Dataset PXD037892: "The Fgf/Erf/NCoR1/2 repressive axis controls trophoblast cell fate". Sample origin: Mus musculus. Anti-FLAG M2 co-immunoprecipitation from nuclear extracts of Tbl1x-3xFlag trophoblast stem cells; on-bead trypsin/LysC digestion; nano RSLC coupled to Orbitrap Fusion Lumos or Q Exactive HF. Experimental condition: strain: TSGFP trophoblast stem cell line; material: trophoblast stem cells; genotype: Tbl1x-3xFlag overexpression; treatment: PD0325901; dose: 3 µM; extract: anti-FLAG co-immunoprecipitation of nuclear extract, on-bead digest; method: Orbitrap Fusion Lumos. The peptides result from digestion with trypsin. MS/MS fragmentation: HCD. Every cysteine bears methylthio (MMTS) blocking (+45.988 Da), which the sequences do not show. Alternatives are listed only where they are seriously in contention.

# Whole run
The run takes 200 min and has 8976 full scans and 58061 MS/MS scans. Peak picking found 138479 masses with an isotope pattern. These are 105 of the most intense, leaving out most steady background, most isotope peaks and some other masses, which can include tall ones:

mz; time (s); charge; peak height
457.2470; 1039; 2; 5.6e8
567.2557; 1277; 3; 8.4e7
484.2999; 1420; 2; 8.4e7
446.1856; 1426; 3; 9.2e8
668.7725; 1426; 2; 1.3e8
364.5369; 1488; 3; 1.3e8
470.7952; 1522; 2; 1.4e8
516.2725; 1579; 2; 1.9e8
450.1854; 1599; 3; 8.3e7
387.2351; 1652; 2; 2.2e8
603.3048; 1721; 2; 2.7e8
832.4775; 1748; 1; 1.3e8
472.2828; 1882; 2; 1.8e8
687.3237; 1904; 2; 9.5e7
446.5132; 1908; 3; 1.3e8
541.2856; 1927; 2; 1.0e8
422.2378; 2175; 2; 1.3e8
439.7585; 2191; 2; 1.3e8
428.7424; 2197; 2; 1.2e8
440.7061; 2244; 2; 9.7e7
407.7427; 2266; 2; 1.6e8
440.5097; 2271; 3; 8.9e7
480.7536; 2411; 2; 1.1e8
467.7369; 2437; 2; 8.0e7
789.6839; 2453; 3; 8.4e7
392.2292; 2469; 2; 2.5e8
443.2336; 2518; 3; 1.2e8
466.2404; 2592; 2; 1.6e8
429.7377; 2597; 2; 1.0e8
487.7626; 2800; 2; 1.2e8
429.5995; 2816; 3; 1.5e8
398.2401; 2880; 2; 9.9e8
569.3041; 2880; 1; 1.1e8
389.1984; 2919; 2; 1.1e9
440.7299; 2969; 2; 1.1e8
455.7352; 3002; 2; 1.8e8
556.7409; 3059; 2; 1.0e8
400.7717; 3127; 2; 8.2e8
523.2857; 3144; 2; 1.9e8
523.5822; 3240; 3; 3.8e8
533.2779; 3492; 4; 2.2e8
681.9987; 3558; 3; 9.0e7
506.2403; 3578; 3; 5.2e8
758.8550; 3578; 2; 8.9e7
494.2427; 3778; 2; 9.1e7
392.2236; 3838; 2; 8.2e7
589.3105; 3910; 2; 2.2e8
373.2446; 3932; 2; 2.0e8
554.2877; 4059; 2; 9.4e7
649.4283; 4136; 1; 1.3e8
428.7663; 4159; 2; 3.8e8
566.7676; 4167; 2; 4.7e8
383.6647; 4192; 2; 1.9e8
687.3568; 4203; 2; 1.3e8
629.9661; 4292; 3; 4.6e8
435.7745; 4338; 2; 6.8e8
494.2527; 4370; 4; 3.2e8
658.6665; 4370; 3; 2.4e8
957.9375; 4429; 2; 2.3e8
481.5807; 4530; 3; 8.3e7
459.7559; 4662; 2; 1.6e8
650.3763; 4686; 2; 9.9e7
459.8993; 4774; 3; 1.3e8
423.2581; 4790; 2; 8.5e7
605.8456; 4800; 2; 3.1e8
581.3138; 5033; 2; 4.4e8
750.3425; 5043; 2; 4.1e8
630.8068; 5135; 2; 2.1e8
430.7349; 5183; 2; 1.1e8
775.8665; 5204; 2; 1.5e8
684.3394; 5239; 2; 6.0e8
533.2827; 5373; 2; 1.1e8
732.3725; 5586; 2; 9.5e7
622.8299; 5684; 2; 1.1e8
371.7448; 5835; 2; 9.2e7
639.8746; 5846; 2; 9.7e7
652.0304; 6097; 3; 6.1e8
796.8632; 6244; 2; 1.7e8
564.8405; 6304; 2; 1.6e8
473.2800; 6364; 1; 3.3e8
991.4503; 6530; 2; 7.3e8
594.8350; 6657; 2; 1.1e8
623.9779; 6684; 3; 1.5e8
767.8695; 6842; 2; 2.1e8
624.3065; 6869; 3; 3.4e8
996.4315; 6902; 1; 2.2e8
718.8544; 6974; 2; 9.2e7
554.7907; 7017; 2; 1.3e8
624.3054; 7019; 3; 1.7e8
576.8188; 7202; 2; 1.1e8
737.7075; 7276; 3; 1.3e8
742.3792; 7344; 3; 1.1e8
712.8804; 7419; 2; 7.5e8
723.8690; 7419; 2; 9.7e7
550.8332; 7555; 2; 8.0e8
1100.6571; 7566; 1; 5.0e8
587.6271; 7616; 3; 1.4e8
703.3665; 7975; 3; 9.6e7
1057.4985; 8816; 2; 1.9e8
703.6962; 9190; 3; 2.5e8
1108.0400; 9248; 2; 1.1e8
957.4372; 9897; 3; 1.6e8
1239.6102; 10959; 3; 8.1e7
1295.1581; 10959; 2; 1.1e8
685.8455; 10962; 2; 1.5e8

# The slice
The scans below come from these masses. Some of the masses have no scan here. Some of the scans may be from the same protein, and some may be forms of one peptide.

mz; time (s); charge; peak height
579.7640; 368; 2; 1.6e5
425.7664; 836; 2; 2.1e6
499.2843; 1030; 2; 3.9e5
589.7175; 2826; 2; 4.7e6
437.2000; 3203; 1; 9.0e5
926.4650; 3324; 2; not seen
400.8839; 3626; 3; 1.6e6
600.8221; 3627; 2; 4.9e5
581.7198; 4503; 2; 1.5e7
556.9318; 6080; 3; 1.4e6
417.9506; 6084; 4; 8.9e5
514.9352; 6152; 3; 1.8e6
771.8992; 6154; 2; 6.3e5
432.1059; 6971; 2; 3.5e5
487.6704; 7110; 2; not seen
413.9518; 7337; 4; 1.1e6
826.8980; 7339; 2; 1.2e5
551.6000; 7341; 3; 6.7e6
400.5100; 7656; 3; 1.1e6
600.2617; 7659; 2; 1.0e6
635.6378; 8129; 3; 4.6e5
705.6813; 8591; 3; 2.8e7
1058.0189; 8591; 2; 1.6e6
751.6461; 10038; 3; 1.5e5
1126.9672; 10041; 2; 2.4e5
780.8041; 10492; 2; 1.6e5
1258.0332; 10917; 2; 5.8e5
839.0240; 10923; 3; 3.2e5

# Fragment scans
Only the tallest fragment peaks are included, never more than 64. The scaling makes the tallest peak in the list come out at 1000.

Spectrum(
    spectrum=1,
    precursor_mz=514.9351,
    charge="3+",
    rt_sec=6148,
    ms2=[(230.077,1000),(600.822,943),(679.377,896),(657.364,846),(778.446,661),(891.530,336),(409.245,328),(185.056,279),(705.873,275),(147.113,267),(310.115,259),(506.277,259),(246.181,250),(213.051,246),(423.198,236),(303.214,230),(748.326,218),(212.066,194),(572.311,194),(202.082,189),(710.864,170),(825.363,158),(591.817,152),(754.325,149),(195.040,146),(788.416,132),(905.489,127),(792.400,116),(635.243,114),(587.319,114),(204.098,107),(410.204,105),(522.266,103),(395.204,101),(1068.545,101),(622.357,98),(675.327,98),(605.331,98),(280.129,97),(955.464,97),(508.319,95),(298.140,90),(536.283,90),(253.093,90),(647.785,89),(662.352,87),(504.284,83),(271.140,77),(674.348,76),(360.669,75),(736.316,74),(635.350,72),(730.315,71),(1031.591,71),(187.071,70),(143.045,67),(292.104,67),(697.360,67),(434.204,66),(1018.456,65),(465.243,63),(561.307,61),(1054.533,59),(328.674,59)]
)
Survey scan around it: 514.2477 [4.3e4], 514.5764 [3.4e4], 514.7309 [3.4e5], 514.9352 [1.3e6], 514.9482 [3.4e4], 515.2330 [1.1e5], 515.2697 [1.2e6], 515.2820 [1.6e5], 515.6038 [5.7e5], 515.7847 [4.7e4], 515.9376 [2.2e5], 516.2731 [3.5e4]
First choice: DNLGDHLVGNVYVK
Chance of being right: 0.99
Could also be: none close
From: Splicing factor U2AF 35 kDa subunit (U2af1, Q9D883) (or a close relative)
Identified fragments: 147.113 y1 | 202.082 a2 | 212.066 b2-18 | 213.051 b2-17 | 230.077 b2 | 246.181 y2 | 253.093 internal DH | 271.140 internal VGN | 310.115 internal GDH | 409.245 y3 | 423.198 internal LGDH | 434.204 internal GNVY | 465.243 internal DHLV | 572.311 y10^2+ | 591.817 y11-18^2+ | 600.822 y11^2+ | 605.331 y5-17 | 622.357 y5 | 635.243 b6-17 | 657.364 y12^2+ | 662.352 y6-17 | 679.377 y6 | 705.873 y13-17^2+ | 748.326 b7-17 | 778.446 y7 | 891.530 y8 | 1018.456 b10-17

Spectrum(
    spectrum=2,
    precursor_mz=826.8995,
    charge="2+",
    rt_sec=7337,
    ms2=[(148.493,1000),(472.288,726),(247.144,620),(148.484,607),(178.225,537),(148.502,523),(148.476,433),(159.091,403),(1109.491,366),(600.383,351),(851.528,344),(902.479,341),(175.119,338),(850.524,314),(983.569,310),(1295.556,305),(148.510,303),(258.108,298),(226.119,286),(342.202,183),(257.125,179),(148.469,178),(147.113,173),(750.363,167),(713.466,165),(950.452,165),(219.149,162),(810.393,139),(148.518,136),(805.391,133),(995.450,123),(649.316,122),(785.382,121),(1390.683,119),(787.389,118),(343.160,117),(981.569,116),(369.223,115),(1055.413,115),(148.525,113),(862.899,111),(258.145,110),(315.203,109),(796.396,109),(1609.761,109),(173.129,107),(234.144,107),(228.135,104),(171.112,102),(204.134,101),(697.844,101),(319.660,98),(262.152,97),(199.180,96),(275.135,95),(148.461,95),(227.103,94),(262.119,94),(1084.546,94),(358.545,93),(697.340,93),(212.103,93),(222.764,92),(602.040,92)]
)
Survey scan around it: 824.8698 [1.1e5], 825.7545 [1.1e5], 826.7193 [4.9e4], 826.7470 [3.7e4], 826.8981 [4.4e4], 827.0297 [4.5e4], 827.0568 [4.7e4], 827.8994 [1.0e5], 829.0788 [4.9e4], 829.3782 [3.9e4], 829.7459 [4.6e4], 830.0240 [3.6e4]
First choice: GGFCNFMHLKPISR
Chance of being right: 0.99
Could also be: none close
From: Splicing factor U2AF 35 kDa subunit (U2af1, Q9D883)
Identified fragments: 175.119 y1 | 262.119 b3 | 262.152 y2 | 472.288 y4 | 600.383 y5 | 713.466 y6 | 850.524 y7 | 851.528 y7 13C | 981.569 y8

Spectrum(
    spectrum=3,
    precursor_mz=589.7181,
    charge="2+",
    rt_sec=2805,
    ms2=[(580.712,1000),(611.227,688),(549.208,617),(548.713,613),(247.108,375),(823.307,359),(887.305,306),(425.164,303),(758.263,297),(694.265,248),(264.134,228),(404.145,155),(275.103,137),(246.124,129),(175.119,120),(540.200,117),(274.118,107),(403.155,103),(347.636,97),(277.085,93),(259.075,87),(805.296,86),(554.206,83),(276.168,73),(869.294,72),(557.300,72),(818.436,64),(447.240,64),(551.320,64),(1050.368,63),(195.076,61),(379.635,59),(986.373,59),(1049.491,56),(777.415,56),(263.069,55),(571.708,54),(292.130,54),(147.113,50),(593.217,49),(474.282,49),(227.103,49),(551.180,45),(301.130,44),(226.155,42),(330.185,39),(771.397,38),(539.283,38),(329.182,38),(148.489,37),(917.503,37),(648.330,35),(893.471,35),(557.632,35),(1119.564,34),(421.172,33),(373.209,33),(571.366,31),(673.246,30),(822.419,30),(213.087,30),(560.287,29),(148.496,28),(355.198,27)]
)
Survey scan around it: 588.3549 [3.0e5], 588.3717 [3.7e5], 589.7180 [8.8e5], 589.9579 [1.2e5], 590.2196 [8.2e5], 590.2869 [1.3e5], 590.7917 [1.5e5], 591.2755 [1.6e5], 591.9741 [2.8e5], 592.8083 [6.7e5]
First choice: QYEM(+15.99)GECTR
Chance of being right: 0.99
Could also be: none close
From: Splicing factor U2AF 35 kDa subunit (U2af1, Q9D883) (or a close relative)
Identified fragments: 175.119 y1 | 259.075 internal EM(+15.99)-18 | 264.134 a2 | 274.118 b2-18 | 275.103 b2-17 | 276.168 y2 | 277.085 internal EM(+15.99) | 292.130 b2 | 347.636 y6-64^2+ | 379.635 y6^2+ | 404.145 b3-17 | 421.172 b3 | 425.164 y3 | 551.180 b4-17 | 554.206 y4 | 580.712 p-18^2+ | 593.217 y5-18 | 611.227 y5 | 694.265 y6-64 | 758.263 y6 | 823.307 y7-64 | 869.294 y7-18 | 887.305 y7 | 986.373 y8-64 | 1050.368 y8

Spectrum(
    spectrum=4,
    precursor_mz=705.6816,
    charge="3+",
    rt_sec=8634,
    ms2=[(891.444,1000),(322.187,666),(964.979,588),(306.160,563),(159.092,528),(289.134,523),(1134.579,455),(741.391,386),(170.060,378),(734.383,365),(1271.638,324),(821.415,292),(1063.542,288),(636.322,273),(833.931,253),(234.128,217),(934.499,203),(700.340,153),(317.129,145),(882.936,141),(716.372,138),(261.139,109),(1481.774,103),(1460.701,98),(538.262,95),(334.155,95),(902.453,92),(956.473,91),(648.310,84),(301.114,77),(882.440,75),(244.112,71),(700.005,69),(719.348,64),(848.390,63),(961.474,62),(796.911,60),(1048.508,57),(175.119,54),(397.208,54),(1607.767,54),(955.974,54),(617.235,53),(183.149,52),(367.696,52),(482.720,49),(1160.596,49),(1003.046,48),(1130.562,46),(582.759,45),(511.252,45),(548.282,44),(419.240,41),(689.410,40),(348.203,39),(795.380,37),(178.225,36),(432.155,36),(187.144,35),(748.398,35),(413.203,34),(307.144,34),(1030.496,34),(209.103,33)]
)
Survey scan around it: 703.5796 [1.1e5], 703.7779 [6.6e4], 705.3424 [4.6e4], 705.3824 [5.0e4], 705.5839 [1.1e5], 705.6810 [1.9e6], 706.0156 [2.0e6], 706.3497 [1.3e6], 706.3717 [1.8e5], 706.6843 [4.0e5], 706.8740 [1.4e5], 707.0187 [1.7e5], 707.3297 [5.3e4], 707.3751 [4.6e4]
First choice: WFN(+0.98)GQPIHAELSPVTDFR
Chance of being right: 0.99
Could also be: none close
From: Splicing factor U2AF 35 kDa subunit (U2af1, Q9D883)
Identified fragments: 159.092 W immonium | 175.119 y1 | 209.103 internal HA | 301.114 internal N(+0.98)GQ | 306.160 a2 | 322.187 y2 | 334.155 b2 | 348.203 internal PIH | 367.696 y6^2+ | 413.203 internal PVTD | 419.240 internal PIHA | 432.155 b3-17 | 482.720 b8-17^2+ | 538.262 y4 | 548.282 internal PIHAE | 582.759 b10-17^2+ | 617.235 b5-17 | 636.322 y11^2+ | 700.005 p-17^3+ | 700.340 p-17^3+ 13C | 716.372 y6-18 | 734.383 y6 | 741.391 y13^2+ | 796.911 y14-17^2+ | 821.415 y7 | 833.931 y15^2+ | 882.440 y16-18^2+ | 882.936 y16-17^2+ | 891.444 y16^2+ | 934.499 y8 | 955.974 y17-18^2+ | 956.473 y17-17^2+ | 964.979 y17^2+ | 1063.542 y9 | 1134.579 y10 | 1271.638 y11 | 1460.701 b13-18 | 1481.774 y13

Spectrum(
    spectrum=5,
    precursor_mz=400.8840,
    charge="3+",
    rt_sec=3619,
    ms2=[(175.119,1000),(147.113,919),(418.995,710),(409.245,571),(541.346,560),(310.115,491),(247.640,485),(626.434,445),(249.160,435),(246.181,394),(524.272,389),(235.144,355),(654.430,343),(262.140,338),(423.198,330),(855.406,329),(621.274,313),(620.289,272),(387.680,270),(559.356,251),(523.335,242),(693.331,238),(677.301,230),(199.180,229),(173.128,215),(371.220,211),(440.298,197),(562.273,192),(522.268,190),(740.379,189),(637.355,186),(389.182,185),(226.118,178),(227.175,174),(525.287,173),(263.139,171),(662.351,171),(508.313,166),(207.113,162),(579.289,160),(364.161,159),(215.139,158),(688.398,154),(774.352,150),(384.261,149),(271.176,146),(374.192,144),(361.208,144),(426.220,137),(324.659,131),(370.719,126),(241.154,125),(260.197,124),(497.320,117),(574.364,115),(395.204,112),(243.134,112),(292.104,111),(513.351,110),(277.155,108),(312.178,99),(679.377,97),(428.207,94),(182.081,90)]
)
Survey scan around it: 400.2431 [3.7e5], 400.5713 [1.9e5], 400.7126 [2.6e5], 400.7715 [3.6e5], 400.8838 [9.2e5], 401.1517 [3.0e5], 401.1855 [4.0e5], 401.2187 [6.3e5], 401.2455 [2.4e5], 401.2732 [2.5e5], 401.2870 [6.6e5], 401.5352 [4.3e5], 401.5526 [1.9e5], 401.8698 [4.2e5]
Relative to scan 1, the neutral mass is about 342.15 Da lighter. Recurring here: that scan's y1, y2, y3 and y6.
First choice: GDHLVGNVYVK
Chance of being right: 0.99
Could also be: none close
From: Splicing factor U2AF 35 kDa subunit (U2af1, Q9D883) (or a close relative)
Identified fragments: 147.113 y1 | 246.181 y2 | 292.104 b3-18 | 310.115 b3 | 395.204 p-17^3+ | 409.245 y3 | 423.198 b4 | 508.313 y4 | 522.268 b5 | 579.289 b6 | 662.351 y6-17 | 679.377 y6 | 693.331 b7

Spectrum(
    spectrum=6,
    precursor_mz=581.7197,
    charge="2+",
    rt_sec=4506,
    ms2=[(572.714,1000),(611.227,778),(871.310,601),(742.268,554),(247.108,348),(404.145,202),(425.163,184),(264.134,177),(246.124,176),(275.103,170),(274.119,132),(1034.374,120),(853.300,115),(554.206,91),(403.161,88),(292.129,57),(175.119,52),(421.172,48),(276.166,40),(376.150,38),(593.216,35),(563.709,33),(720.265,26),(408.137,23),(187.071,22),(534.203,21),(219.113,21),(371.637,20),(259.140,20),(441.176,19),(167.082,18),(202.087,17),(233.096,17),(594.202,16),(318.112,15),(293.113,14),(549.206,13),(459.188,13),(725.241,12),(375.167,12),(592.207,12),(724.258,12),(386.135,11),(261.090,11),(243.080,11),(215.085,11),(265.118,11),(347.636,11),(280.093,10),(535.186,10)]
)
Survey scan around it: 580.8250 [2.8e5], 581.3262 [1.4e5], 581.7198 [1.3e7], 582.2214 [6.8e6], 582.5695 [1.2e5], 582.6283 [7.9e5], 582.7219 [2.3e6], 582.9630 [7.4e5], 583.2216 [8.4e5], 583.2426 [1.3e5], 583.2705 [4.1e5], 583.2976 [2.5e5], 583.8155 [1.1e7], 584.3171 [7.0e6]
Against scan 3, the neutral mass is about 16.00 Da lighter. Shared peaks include that scan's b2, b3, y1, y2, y3, y4 and y5. Moved by the same mass, divided by the ion's charge: scan 3's y6 to 742.268, y6^2+ to 371.637, y7 to 871.310, y8 to 1034.374.
First choice: QYEMGECTR
Chance of being right: 0.99
Could also be: none close
From: Splicing factor U2AF 35 kDa subunit (U2af1, Q9D883) (or a close relative)
Identified fragments: 175.119 y1 | 187.071 internal GE | 233.096 internal EM-28 | 243.080 internal EM-18 | 259.140 y2-17 | 261.090 internal EM | 264.134 a2 | 265.118 internal YE-28 | 274.119 b2-18 | 275.103 b2-17 | 276.166 y2 | 292.129 b2 | 293.113 internal YE | 318.112 internal EMG | 371.637 y6^2+ | 403.161 b3-18 | 404.145 b3-17 | 408.137 y3-17 | 421.172 b3 | 425.163 y3 | 534.203 b4-18 | 535.186 b4-17 | 554.206 y4 | 572.714 p-18^2+ | 592.207 b5-17 | 593.216 y5-18 | 594.202 y5-17 | 611.227 y5 | 720.265 b6-18 | 724.258 y6-18 | 725.241 y6-17 | 742.268 y6 | 853.300 y7-18 | 871.310 y7 | 1034.374 y8

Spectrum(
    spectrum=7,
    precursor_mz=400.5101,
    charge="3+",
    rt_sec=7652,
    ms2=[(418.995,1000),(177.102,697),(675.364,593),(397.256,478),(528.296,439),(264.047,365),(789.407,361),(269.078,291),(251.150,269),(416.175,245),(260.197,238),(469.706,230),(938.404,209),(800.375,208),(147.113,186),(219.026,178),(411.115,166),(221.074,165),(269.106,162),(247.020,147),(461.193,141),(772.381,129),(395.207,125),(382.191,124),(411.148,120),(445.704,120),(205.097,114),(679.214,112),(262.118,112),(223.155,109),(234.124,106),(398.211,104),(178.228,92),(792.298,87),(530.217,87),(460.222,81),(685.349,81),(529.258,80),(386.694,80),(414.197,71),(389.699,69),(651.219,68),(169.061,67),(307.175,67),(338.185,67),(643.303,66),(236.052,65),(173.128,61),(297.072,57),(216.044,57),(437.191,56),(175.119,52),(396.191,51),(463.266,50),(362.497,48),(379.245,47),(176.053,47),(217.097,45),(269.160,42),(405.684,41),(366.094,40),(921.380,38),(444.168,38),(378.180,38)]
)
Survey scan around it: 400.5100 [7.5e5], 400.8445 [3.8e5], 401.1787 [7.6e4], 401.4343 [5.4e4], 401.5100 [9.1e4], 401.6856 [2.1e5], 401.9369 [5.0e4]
Compared with scan 2, the neutral mass is about 453.28 Da lighter. Shared peaks include that scan's b3. Shifted by that mass: scan 2's y5 to 147.113 (y1 here), y6 to 260.197 (y2 here), y7 to 397.256 (y3 here), y8 to 528.296 (y4 here).
First choice: GGFCNFMHLK
Chance of being right: 0.99
Could also be: none close
From: Splicing factor U2AF 35 kDa subunit (U2af1, Q9D883)
Identified fragments: 147.113 y1 | 234.124 a3 | 260.197 y2 | 262.118 b3 | 338.185 y5^2+ | 362.497 y8^3+ | 379.245 y3-18 | 382.191 internal MHL | 386.694 y6-17^2+ | 395.207 y6^2+ | 397.256 y3 | 411.115 b4 | 416.175 internal FMH | 461.193 y7-17^2+ | 469.706 y7^2+ | 528.296 y4 | 529.258 internal FMHL | 530.217 internal NFMH | 675.364 y5 | 772.381 y6-17 | 789.407 y6 | 921.380 y7-17 | 938.404 y7

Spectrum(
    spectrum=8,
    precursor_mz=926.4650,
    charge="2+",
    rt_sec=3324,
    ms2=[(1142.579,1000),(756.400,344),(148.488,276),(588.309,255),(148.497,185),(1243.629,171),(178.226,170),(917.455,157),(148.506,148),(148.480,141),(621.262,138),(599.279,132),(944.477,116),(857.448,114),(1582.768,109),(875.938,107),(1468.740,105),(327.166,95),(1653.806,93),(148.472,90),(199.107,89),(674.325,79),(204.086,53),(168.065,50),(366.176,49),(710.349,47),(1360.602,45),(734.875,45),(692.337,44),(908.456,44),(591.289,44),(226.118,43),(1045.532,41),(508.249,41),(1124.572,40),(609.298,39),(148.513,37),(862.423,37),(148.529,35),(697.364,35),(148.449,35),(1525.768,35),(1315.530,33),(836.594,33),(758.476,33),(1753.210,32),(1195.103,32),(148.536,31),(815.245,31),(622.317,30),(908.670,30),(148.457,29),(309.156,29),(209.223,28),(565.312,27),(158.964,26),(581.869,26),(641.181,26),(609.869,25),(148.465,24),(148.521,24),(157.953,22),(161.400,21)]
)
First choice: TPAGGPQTPTSTPAPGSATR
Chance of being right: 0.99
Could also be: none close
From: Splicing factor ESS-2 homolog (Ess2, O70279)
Identified fragments: 199.107 b2 | 226.118 internal PQ | 309.156 b4-18 | 327.166 b4 | 366.176 b5-18 | 508.249 internal PAGGPQ | 588.309 y6 | 591.289 b7-18 | 609.298 b7 | 622.317 y13^2+ | 692.337 b8-18 | 710.349 b8 | 734.875 y15^2+ | 756.400 y8 | 857.448 y9 | 875.938 y19^2+ | 908.456 b10 | 917.455 p-18^2+ | 944.477 y10 | 1045.532 y11 | 1124.572 y12-18 | 1142.579 y12 | 1243.629 y13 | 1468.740 y15 | 1525.768 y16 | 1582.768 y17 | 1653.806 y18

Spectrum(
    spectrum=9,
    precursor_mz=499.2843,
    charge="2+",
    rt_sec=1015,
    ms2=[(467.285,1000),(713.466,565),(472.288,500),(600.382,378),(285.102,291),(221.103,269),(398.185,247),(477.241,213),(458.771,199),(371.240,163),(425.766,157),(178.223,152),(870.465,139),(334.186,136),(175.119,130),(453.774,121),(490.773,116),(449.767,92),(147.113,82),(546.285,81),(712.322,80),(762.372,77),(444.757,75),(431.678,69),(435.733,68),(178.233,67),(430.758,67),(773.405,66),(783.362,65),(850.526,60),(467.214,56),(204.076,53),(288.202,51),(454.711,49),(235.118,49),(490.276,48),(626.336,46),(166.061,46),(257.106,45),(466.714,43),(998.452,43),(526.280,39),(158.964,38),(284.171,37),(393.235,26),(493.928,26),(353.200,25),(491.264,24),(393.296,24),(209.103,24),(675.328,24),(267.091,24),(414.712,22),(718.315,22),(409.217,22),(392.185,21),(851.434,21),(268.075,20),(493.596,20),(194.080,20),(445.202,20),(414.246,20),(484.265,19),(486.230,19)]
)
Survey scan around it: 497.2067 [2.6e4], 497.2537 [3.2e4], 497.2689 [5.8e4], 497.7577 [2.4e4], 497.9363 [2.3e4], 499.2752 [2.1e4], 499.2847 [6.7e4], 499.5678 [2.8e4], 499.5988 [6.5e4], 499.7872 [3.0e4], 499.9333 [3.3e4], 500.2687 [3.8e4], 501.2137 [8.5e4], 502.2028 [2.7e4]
Against scan 2, this peptide measures about 655.23 Da lighter. The peaks in common include scan 2's y1, y4, y5, y6 and y7.
First choice: M(+15.99)HLKPISR
Chance of being right: 0.99
Could also be: none close
From: Splicing factor U2AF 35 kDa subunit (U2af1, Q9D883)
Identified fragments: 175.119 y1 | 221.103 b2-64 | 257.106 a2 | 267.091 b2-18 | 285.102 b2 | 334.186 b3-64 | 398.185 b3 | 425.766 y7^2+ | 467.285 p-64^2+ | 472.288 y4 | 490.276 p-18^2+ | 490.773 p-17^2+ | 526.280 b4 | 600.382 y5 | 713.466 y6 | 850.526 y7

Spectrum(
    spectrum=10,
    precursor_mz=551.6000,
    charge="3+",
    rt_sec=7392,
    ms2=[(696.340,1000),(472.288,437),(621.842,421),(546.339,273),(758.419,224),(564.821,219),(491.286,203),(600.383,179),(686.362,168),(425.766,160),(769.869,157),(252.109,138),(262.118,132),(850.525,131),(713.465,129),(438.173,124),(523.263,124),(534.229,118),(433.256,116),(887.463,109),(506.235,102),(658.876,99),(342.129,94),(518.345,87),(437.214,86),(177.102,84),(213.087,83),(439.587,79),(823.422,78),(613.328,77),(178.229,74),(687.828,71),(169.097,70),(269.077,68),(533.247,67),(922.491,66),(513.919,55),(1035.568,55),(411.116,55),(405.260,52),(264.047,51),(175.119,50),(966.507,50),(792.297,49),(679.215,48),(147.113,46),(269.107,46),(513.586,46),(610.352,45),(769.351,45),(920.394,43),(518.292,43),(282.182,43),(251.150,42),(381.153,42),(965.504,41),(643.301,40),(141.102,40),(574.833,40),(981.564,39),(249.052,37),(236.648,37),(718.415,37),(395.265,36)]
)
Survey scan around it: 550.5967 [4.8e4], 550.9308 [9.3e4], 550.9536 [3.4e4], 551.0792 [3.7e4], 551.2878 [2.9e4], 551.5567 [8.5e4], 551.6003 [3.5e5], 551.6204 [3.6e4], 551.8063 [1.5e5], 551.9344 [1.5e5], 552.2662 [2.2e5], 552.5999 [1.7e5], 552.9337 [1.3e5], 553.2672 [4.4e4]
Same neutral mass as scan 2, at another charge. Recurring here: that scan's b3, y1, y4, y5, y6, y7 and y8.
First choice: GGFCNFMHLKPISR
Chance of being right: 0.99
Could also be: none close
From: Splicing factor U2AF 35 kDa subunit (U2af1, Q9D883)
Identified fragments: 175.119 y1 | 236.648 y4^2+ | 251.150 internal HL | 262.118 b3 | 264.047 internal CN | 269.107 internal MH | 411.116 b4 | 425.766 y7^2+ | 472.288 y4 | 491.286 y8^2+ | 513.586 y12^3+ | 513.919 y12^3+ 13C | 564.821 y9^2+ | 600.383 y5 | 613.328 y10-17^2+ | 621.842 y10^2+ | 687.828 y11-17^2+ | 696.340 y11^2+ | 713.465 y6 | 769.869 y12^2+ | 850.525 y7 | 981.564 y8

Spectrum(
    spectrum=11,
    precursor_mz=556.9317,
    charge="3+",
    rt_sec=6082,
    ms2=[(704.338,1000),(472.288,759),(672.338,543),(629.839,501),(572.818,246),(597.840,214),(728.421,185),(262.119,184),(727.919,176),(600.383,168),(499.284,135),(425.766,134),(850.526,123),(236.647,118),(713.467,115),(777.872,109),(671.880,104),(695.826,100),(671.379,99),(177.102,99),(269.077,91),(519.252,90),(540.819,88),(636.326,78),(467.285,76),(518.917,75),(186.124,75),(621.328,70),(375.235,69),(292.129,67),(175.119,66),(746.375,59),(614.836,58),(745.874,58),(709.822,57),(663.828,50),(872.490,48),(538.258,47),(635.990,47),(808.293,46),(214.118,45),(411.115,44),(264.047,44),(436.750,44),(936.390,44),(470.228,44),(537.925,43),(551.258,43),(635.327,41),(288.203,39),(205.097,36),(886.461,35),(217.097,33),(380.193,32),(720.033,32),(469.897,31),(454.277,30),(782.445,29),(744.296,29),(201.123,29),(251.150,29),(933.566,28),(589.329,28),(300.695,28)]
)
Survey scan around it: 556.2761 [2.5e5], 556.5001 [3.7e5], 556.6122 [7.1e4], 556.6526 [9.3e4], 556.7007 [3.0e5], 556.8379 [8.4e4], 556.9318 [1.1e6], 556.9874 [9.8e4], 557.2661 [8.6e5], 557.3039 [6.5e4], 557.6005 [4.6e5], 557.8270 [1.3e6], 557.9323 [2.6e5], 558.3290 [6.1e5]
Relative to scan 2, this peptide measures about 15.99 Da heavier. The peaks in common include that scan's b3, y1, y4, y5, y6 and y7.
First choice: GGFCNFM(+15.99)HLKPISR
Chance of being right: 0.99
Could also be: none close
From: Splicing factor U2AF 35 kDa subunit (U2af1, Q9D883)
Identified fragments: 175.119 y1 | 177.102 internal GF-28 | 201.123 internal IS | 205.097 internal GF | 236.647 y4^2+ | 251.150 internal HL | 262.119 b3 | 264.047 internal CN | 300.695 y5^2+ | 375.235 y3 | 411.115 b4 | 425.766 y7^2+ | 454.277 y4-18 | 467.285 y8-64^2+ | 469.897 y11^3+ | 470.228 y11^3+ 13C | 472.288 y4 | 499.284 y8^2+ | 518.917 y12^3+ | 519.252 y12^3+ 13C | 537.925 y13^3+ | 538.258 y13^3+ 13C | 540.819 y9-64^2+ | 551.258 p-17^3+ | 572.818 y9^2+ | 597.840 y10-64^2+ | 600.383 y5 | 621.328 y10-17^2+ | 629.839 y10^2+ | 672.338 y11-64^2+ | 695.826 y11-17^2+ | 704.338 y11^2+ | 713.467 y6 | 745.874 y12-64^2+ | 746.375 y12-64^2+ 13C | 777.872 y12^2+ | 850.526 y7 | 933.566 y8-64

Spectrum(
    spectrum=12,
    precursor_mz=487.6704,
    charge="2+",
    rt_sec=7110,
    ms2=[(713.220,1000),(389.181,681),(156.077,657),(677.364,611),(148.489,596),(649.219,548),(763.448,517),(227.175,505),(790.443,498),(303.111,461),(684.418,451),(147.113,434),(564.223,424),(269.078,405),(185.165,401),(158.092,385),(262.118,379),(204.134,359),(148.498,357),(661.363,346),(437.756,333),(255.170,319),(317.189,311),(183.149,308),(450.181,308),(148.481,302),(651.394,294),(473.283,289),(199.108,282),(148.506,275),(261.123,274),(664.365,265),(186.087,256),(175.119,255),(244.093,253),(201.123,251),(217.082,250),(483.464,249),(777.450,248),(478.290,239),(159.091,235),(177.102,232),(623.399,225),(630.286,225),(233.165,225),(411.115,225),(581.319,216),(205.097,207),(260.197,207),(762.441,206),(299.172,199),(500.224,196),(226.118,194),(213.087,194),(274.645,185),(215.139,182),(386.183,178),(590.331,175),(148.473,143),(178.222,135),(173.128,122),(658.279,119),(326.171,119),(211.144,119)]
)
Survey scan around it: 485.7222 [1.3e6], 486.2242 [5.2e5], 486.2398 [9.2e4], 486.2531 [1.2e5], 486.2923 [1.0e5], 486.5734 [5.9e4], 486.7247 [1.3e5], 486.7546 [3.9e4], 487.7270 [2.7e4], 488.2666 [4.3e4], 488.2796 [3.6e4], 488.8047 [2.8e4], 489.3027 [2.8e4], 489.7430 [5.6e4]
Against scan 11, the neutral mass is about 694.45 Da lighter. Recurring here: that scan's b3 and b4. Moved by the same mass: that scan's y7 to 156.077 (y1 here).
First choice: GGFCNFM(+15.99)H
Chance of being right: 0.99
Could also be: none close
From: Splicing factor U2AF 35 kDa subunit (U2af1, Q9D883) (or a close relative)
Identified fragments: 156.077 y1 | 262.118 b3 | 303.111 y2 | 386.183 y3-64 | 411.115 b4 | 450.181 y3 | 500.224 y4-64 | 564.223 y4 | 649.219 y5-64 | 713.220 y5

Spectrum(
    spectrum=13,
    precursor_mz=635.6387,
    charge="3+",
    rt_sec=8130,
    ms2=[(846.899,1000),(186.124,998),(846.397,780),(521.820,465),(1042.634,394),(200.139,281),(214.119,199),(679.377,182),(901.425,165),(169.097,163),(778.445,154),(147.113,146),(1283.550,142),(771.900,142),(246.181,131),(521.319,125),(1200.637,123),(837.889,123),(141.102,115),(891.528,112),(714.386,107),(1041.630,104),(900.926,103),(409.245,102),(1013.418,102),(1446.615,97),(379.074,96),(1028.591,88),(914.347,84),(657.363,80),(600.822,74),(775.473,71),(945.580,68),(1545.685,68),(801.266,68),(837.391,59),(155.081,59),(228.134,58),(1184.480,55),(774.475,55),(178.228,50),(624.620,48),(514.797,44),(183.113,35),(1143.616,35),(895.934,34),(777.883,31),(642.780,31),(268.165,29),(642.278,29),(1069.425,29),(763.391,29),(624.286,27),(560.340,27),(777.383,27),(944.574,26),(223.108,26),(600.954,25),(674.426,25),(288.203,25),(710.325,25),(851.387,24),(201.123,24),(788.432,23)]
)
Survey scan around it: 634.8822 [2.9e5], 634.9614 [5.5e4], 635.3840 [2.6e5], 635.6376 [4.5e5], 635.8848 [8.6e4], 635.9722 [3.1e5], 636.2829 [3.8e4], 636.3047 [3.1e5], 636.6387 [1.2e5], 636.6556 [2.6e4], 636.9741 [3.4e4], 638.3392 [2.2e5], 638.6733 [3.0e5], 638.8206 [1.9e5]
Against scan 1, this peptide measures about 362.11 Da heavier. The peaks in common include scan 1's y1, y2, y3, y6, y7, y8, y11^2+ and y12^2+.
First choice: NVCDNLGDHLVGNVYVK
Chance of being right: 0.99
Could also be: none close
From: Splicing factor U2AF 35 kDa subunit (U2af1, Q9D883) (or a close relative)
Identified fragments: 147.113 y1 | 186.124 a2 | 214.119 b2 | 246.181 y2 | 379.074 internal CDN | 409.245 y3 | 514.797 y9^2+ | 600.822 y11^2+ | 642.278 b12^2+ | 642.780 b12^2+ 13C | 657.363 y12^2+ | 679.377 y6 | 714.386 y13^2+ | 763.391 y14-17^2+ | 771.900 y14^2+ | 778.445 y7 | 837.391 y15-18^2+ | 837.889 y15-17^2+ | 846.397 y15^2+ | 846.899 y15^2+ 13C | 891.528 y8 | 895.934 y16^2+ | 1028.591 y9 | 1143.616 y10 | 1200.637 y11 | 1283.550 b12
Another precursor seems to contribute: NIPGITLLNVSK, 2+, precursor 634.88. Ions: 228.134 b2 | 560.340 y5 | 774.475 y7 | 944.574 y9 | 1041.630 y10

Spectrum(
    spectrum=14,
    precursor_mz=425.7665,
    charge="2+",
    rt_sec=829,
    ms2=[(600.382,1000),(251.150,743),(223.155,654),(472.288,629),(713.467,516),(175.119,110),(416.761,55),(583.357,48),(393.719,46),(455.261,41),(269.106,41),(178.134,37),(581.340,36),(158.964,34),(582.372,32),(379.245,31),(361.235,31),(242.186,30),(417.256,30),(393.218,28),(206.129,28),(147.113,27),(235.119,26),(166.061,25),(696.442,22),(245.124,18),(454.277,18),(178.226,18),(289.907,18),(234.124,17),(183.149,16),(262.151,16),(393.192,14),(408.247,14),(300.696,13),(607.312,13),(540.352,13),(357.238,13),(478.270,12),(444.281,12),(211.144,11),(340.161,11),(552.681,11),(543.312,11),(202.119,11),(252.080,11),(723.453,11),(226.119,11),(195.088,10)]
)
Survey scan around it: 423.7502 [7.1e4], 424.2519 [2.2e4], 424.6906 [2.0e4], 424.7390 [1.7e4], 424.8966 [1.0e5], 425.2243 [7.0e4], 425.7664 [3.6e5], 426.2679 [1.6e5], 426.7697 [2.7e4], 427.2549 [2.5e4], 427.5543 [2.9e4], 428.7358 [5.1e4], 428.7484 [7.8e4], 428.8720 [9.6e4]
Compared with scan 10, the neutral mass is about 802.26 Da lighter. The peaks in common include scan 10's y1, y4, y5 and y6.
First choice: HLKPISR
Chance of being right: 0.98
Could also be: none close
From: Splicing factor U2AF 35 kDa subunit (U2af1, Q9D883)
Identified fragments: 175.119 y1 | 183.149 internal PI-28 | 211.144 internal PI | 223.155 a2 | 242.186 internal LK | 245.124 y2-17 | 251.150 b2 | 262.151 y2 | 300.696 y5^2+ | 357.238 y6^2+ | 361.235 b3-18 | 379.245 b3 | 416.761 p-18^2+ | 417.256 p-17^2+ | 454.277 y4-18 | 455.261 y4-17 | 472.288 y4 | 582.372 y5-18 | 583.357 y5-17 | 600.382 y5 | 696.442 y6-17 | 713.467 y6

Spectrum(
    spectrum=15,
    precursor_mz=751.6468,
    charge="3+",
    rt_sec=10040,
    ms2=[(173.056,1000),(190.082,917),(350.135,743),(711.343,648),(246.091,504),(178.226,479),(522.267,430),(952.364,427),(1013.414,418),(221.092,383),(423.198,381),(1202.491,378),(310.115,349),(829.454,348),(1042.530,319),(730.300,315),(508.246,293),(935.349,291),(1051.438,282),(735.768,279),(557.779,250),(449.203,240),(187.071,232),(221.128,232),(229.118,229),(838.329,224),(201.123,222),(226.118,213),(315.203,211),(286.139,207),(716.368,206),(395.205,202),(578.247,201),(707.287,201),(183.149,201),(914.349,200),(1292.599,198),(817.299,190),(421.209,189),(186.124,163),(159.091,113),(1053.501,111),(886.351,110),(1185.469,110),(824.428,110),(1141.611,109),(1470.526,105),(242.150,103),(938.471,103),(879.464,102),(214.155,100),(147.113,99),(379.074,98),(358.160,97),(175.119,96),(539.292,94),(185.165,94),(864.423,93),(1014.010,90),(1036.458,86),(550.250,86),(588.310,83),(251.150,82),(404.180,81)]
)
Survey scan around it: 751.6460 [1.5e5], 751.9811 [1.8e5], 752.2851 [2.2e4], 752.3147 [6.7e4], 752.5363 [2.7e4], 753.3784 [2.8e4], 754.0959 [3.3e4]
First choice: YGEVEEMNVCDNLGDHLVGN
Chance of being right: 0.99
Could also be: none close
From: Splicing factor U2AF 35 kDa subunit (U2af1, Q9D883)
Identified fragments: 173.056 y2-17 | 187.071 internal GE | 190.082 y2 | 201.123 internal EV-28 | 221.092 b2 | 229.118 internal EV | 246.091 internal MN | 251.150 internal HL | 286.139 internal GEV | 310.115 internal GDH | 350.135 b3 | 358.160 internal EVE | 379.074 internal CDN | 421.209 a4 | 423.198 internal LGDH | 449.203 b4 | 522.267 y5-17 | 539.292 y5 | 550.250 a5 | 578.247 b5 | 707.287 b6 | 711.343 y7 | 824.428 y8 | 838.329 b7 | 935.349 b8-17 | 938.471 y9 | 952.364 b8 | 1051.438 b9 | 1053.501 y10 | 1185.469 y11-17 | 1202.491 y11

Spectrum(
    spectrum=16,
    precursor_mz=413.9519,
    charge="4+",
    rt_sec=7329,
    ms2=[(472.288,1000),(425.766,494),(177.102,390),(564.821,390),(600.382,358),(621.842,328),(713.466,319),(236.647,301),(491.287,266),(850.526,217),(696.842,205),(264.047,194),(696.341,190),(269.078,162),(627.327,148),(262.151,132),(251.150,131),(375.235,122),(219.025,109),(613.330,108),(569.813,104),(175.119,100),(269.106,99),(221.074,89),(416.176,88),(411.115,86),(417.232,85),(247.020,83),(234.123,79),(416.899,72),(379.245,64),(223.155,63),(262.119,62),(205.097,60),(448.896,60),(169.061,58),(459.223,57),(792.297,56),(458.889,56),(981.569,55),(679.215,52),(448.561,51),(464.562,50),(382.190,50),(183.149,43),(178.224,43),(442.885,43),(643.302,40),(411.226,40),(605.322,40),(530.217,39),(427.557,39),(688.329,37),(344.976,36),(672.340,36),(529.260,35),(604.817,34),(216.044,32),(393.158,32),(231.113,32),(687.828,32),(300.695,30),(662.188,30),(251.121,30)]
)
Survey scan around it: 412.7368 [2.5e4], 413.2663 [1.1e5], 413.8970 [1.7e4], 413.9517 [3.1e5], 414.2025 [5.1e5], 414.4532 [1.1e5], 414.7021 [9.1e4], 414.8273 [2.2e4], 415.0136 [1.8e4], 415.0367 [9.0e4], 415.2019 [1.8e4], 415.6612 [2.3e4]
Same neutral mass as scan 10, at another charge. The peaks in common include scan 10's y6, y7, y7^2+, y8, y8^2+, y9^2+, y10^2+ and y11^2+.
First choice: GGFCNFMHLKPISR
Chance of being right: 0.99
Could also be: none close
From: Splicing factor U2AF 35 kDa subunit (U2af1, Q9D883)
Identified fragments: 175.119 y1 | 177.102 internal GF-28 | 205.097 internal GF | 223.155 internal HL-28 | 234.123 a3 | 236.647 y4^2+ | 251.150 internal HL | 262.119 b3 | 262.151 y2 | 264.047 internal CN | 269.106 internal MH | 300.695 y5^2+ | 375.235 y3 | 379.245 internal HLK | 382.190 internal MHL | 393.158 internal NFM | 411.115 b4 | 416.176 internal FMH | 425.766 y7^2+ | 464.562 y11^3+ | 472.288 y4 | 491.287 y8^2+ | 529.260 internal FMHL | 530.217 internal NFMH | 564.821 y9^2+ | 600.382 y5 | 613.330 y10-17^2+ | 621.842 y10^2+ | 687.828 y11-17^2+ | 688.329 y11-17^2+ 13C | 696.341 y11^2+ | 696.842 y11^2+ 13C | 713.466 y6 | 850.526 y7 | 981.569 y8

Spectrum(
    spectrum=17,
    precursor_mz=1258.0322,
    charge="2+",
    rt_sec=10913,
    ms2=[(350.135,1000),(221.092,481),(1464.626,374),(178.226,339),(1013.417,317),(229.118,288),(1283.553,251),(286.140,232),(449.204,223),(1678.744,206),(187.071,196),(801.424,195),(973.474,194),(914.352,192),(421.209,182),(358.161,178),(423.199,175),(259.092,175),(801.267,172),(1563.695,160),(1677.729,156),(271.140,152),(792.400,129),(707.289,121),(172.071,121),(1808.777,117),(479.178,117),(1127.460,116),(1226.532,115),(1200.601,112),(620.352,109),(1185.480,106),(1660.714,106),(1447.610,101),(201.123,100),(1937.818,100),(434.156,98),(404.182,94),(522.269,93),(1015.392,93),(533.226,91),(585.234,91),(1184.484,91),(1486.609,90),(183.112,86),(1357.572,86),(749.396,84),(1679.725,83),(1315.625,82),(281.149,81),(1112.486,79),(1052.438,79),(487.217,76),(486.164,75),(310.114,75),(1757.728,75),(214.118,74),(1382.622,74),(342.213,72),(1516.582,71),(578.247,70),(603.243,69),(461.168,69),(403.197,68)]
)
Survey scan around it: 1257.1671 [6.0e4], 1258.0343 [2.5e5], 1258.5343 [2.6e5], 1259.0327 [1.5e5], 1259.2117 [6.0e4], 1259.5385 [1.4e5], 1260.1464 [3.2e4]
Relative to scan 15, the neutral mass is about 262.13 Da heavier. Shared peaks include scan 15's b2, b3, b4, b5 and b6. Moved by the same mass: that scan's y5 to 801.424 (y7 here), y7 to 973.474 (y9 here), y9 to 1200.601 (y11 here), y10 to 1315.625 (y12 here), y11 to 1464.626 (y13 here).
First choice: YGEVEEMNVCDNLGDHLVGNVY
Chance of being right: 0.99
Could also be: none close
From: Splicing factor U2AF 35 kDa subunit (U2af1, Q9D883)
Identified fragments: 221.092 b2 | 271.140 internal VGN | 281.149 y2 | 286.140 internal GEV | 310.114 internal GDH | 350.135 b3 | 358.161 internal EVE | 421.209 a4 | 423.199 internal LGDH | 449.204 b4 | 578.247 b5 | 707.289 b6 | 801.424 y7 | 973.474 y9 | 1200.601 y11 | 1315.625 y12 | 1447.610 y13-17 | 1464.626 y13 | 1563.695 y14 | 1660.714 y15-17 | 1677.729 y15 | 1678.744 y15 13C | 1808.777 y16 | 1937.818 y17

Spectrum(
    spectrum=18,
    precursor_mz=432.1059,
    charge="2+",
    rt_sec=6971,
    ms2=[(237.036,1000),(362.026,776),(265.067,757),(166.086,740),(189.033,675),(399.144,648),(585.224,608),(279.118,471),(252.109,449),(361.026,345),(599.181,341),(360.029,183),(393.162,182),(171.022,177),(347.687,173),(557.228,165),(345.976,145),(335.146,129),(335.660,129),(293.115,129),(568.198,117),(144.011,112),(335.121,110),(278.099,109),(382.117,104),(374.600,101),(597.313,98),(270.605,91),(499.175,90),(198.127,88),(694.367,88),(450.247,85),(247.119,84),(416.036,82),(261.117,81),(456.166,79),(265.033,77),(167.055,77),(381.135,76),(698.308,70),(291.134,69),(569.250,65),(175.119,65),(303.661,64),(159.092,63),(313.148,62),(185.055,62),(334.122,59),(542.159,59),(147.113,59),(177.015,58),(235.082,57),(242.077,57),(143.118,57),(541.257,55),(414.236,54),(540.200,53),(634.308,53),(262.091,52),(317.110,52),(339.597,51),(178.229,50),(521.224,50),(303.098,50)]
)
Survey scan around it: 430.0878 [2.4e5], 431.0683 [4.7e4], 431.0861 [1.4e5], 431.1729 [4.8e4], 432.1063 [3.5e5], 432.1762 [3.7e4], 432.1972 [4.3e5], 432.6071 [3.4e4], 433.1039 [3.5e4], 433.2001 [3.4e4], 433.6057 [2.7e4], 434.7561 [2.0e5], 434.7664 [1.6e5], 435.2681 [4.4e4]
First choice: not identified

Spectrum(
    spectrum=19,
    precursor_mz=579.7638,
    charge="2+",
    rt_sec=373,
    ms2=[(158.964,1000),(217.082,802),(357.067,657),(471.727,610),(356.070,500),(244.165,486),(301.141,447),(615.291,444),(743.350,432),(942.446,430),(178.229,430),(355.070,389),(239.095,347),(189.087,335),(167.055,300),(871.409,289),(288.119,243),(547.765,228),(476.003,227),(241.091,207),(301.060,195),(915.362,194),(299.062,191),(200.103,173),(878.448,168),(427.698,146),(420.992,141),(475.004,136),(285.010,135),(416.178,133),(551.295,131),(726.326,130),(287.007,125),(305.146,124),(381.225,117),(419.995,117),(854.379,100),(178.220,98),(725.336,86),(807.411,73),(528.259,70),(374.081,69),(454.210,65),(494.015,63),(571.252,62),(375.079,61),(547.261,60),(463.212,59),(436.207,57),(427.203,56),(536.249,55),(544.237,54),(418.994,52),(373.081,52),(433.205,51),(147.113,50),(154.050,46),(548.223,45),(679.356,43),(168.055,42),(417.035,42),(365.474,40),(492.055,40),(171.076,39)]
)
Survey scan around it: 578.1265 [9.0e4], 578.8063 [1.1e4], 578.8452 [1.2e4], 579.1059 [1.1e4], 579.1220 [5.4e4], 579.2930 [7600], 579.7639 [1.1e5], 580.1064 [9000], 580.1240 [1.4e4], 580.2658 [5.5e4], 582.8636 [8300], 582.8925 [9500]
First choice: SEPPVTS(+79.97)HPK
Chance of being right: 0.60
Could also be: none close
Identified fragments: 147.113 y1 | 189.087 a2 | 217.082 b2 | 244.165 y2 | 381.225 y3 | 463.212 y8-17^2+ | 471.727 y8^2+ | 536.249 y9^2+ | 548.223 y4 | 551.295 y5-98 | 571.252 p-17^2+ | 915.362 b8 | 942.446 y8

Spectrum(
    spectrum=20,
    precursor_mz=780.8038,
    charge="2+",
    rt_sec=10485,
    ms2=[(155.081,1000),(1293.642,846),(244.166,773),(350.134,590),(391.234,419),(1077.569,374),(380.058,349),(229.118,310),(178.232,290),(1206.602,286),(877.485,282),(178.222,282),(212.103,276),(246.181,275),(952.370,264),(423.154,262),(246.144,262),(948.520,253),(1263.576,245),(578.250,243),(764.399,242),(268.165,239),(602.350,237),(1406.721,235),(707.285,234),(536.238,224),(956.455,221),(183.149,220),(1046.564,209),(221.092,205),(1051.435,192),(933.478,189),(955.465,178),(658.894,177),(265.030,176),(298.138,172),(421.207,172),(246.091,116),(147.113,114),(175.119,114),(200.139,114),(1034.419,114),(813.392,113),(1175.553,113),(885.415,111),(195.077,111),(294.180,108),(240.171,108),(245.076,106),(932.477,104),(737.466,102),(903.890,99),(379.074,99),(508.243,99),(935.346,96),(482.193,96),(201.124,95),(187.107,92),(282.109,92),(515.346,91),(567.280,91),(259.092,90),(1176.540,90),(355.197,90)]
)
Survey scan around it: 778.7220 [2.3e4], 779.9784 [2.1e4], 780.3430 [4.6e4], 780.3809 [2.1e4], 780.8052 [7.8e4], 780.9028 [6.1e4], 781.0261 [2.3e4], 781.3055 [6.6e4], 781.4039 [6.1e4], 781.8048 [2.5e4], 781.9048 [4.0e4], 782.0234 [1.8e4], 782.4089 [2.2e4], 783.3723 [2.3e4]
Relative to scan 15, the neutral mass is about 692.33 Da lighter. The peaks in common include that scan's b2, b3, b5, b6, b8 and b9. Shifted by that mass: scan 15's y9 to 246.144 (y2 here).
First choice: YGEVEEMNVCDNL
Chance of being right: 0.99
Could also be: none close
From: Splicing factor U2AF 35 kDa subunit (U2af1, Q9D883)
Identified fragments: 221.092 b2 | 229.118 y2-17 | 246.144 y2 | 350.134 b3 | 578.250 b5 | 707.285 b6 | 935.346 b8-17 | 952.370 b8 | 1034.419 b9-17 | 1051.435 b9

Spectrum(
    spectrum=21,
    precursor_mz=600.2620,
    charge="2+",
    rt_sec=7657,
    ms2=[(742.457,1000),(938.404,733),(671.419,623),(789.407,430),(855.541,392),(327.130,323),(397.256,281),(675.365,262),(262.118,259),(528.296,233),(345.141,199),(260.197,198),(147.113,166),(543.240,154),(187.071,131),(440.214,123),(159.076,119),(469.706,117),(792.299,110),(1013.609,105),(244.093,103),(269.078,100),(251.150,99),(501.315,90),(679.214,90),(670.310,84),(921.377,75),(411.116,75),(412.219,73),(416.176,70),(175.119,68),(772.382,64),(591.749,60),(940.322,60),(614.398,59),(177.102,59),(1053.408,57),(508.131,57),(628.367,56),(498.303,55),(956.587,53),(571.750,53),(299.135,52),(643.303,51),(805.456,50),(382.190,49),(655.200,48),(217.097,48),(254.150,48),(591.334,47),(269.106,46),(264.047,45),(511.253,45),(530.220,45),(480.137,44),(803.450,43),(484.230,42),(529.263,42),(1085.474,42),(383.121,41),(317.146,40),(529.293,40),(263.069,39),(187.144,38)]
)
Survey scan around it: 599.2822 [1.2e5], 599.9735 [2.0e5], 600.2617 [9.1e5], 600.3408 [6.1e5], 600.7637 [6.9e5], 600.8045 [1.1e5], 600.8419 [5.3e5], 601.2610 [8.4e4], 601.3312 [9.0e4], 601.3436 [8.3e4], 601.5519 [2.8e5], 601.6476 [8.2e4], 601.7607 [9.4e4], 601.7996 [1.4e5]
Same neutral mass as scan 7, at another charge and at about the same time. The peaks in common include that scan's y1, y2, y3, y4, y5, y6, y7 and y7^2+.
First choice: GGFCNFMHLK
Chance of being right: 0.99
Could also be: none close
From: Splicing factor U2AF 35 kDa subunit (U2af1, Q9D883)
Identified fragments: 147.113 y1 | 251.150 internal HL | 260.197 y2 | 262.118 b3 | 264.047 internal CN | 269.106 internal MH | 382.190 internal MHL | 383.121 a4 | 397.256 y3 | 411.116 b4 | 416.176 internal FMH | 469.706 y7^2+ | 508.131 b5-17 | 528.296 y4 | 530.220 internal NFMH | 543.240 y8^2+ | 571.750 y9^2+ | 591.749 p-17^2+ | 655.200 b6-17 | 675.365 y5 | 772.382 y6-17 | 789.407 y6 | 921.377 y7-17 | 938.404 y7 | 940.322 b8 | 1053.408 b9 | 1085.474 y8

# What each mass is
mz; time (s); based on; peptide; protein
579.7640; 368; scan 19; SEPPVTS(+79.97)HPK (uncertain); -
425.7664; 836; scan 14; HLKPISR; U2af1
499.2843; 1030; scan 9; M(+15.99)HLKPISR; U2af1
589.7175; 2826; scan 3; QYEM(+15.99)GECTR; U2af1 (or a close relative)
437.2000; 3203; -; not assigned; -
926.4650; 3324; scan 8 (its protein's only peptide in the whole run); TPAGGPQTPTSTPAPGSATR; Ess2 (rests on one peptide)
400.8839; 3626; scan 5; GDHLVGNVYVK; U2af1 (or a close relative)
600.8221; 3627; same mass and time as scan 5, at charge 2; GDHLVGNVYVK; U2af1 (or a close relative)
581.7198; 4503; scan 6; QYEMGECTR; U2af1 (or a close relative)
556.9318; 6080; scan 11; GGFCNFM(+15.99)HLKPISR; U2af1
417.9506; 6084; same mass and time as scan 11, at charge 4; GGFCNFM(+15.99)HLKPISR; U2af1
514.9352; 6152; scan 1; DNLGDHLVGNVYVK; U2af1 (or a close relative)
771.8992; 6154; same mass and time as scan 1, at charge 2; DNLGDHLVGNVYVK; U2af1 (or a close relative)
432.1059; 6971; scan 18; not assigned; -
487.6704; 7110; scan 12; GGFCNFM(+15.99)H; U2af1 (or a close relative)
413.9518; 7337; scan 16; GGFCNFMHLKPISR; U2af1
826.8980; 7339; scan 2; GGFCNFMHLKPISR; U2af1
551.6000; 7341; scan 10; GGFCNFMHLKPISR; U2af1
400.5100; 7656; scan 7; GGFCNFMHLK; U2af1
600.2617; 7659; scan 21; GGFCNFMHLK; U2af1
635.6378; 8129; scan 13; NVCDNLGDHLVGNVYVK; U2af1 (or a close relative)
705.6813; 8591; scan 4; WFN(+0.98)GQPIHAELSPVTDFR; U2af1
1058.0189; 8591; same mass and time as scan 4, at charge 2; WFN(+0.98)GQPIHAELSPVTDFR; U2af1
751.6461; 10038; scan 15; YGEVEEMNVCDNLGDHLVGN; U2af1
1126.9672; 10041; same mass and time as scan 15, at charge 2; YGEVEEMNVCDNLGDHLVGN; U2af1
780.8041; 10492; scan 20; YGEVEEMNVCDNL; U2af1
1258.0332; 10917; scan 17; YGEVEEMNVCDNLGDHLVGNVY; U2af1
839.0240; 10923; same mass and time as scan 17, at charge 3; YGEVEEMNVCDNLGDHLVGNVY; U2af1

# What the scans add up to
- Scans 1, 2, 3, 4, 5, 6, 7, 9, 10, 11, 12, 13, 14, 15, 16, 17, 20 and 21: 13 peptides of Splicing factor U2AF 35 kDa subunit (U2af1, Q9D883). These scans cover residues 93-116, 134-151 and 157-179 of its 239 residues. 5 of the peptides could also come from a close relative.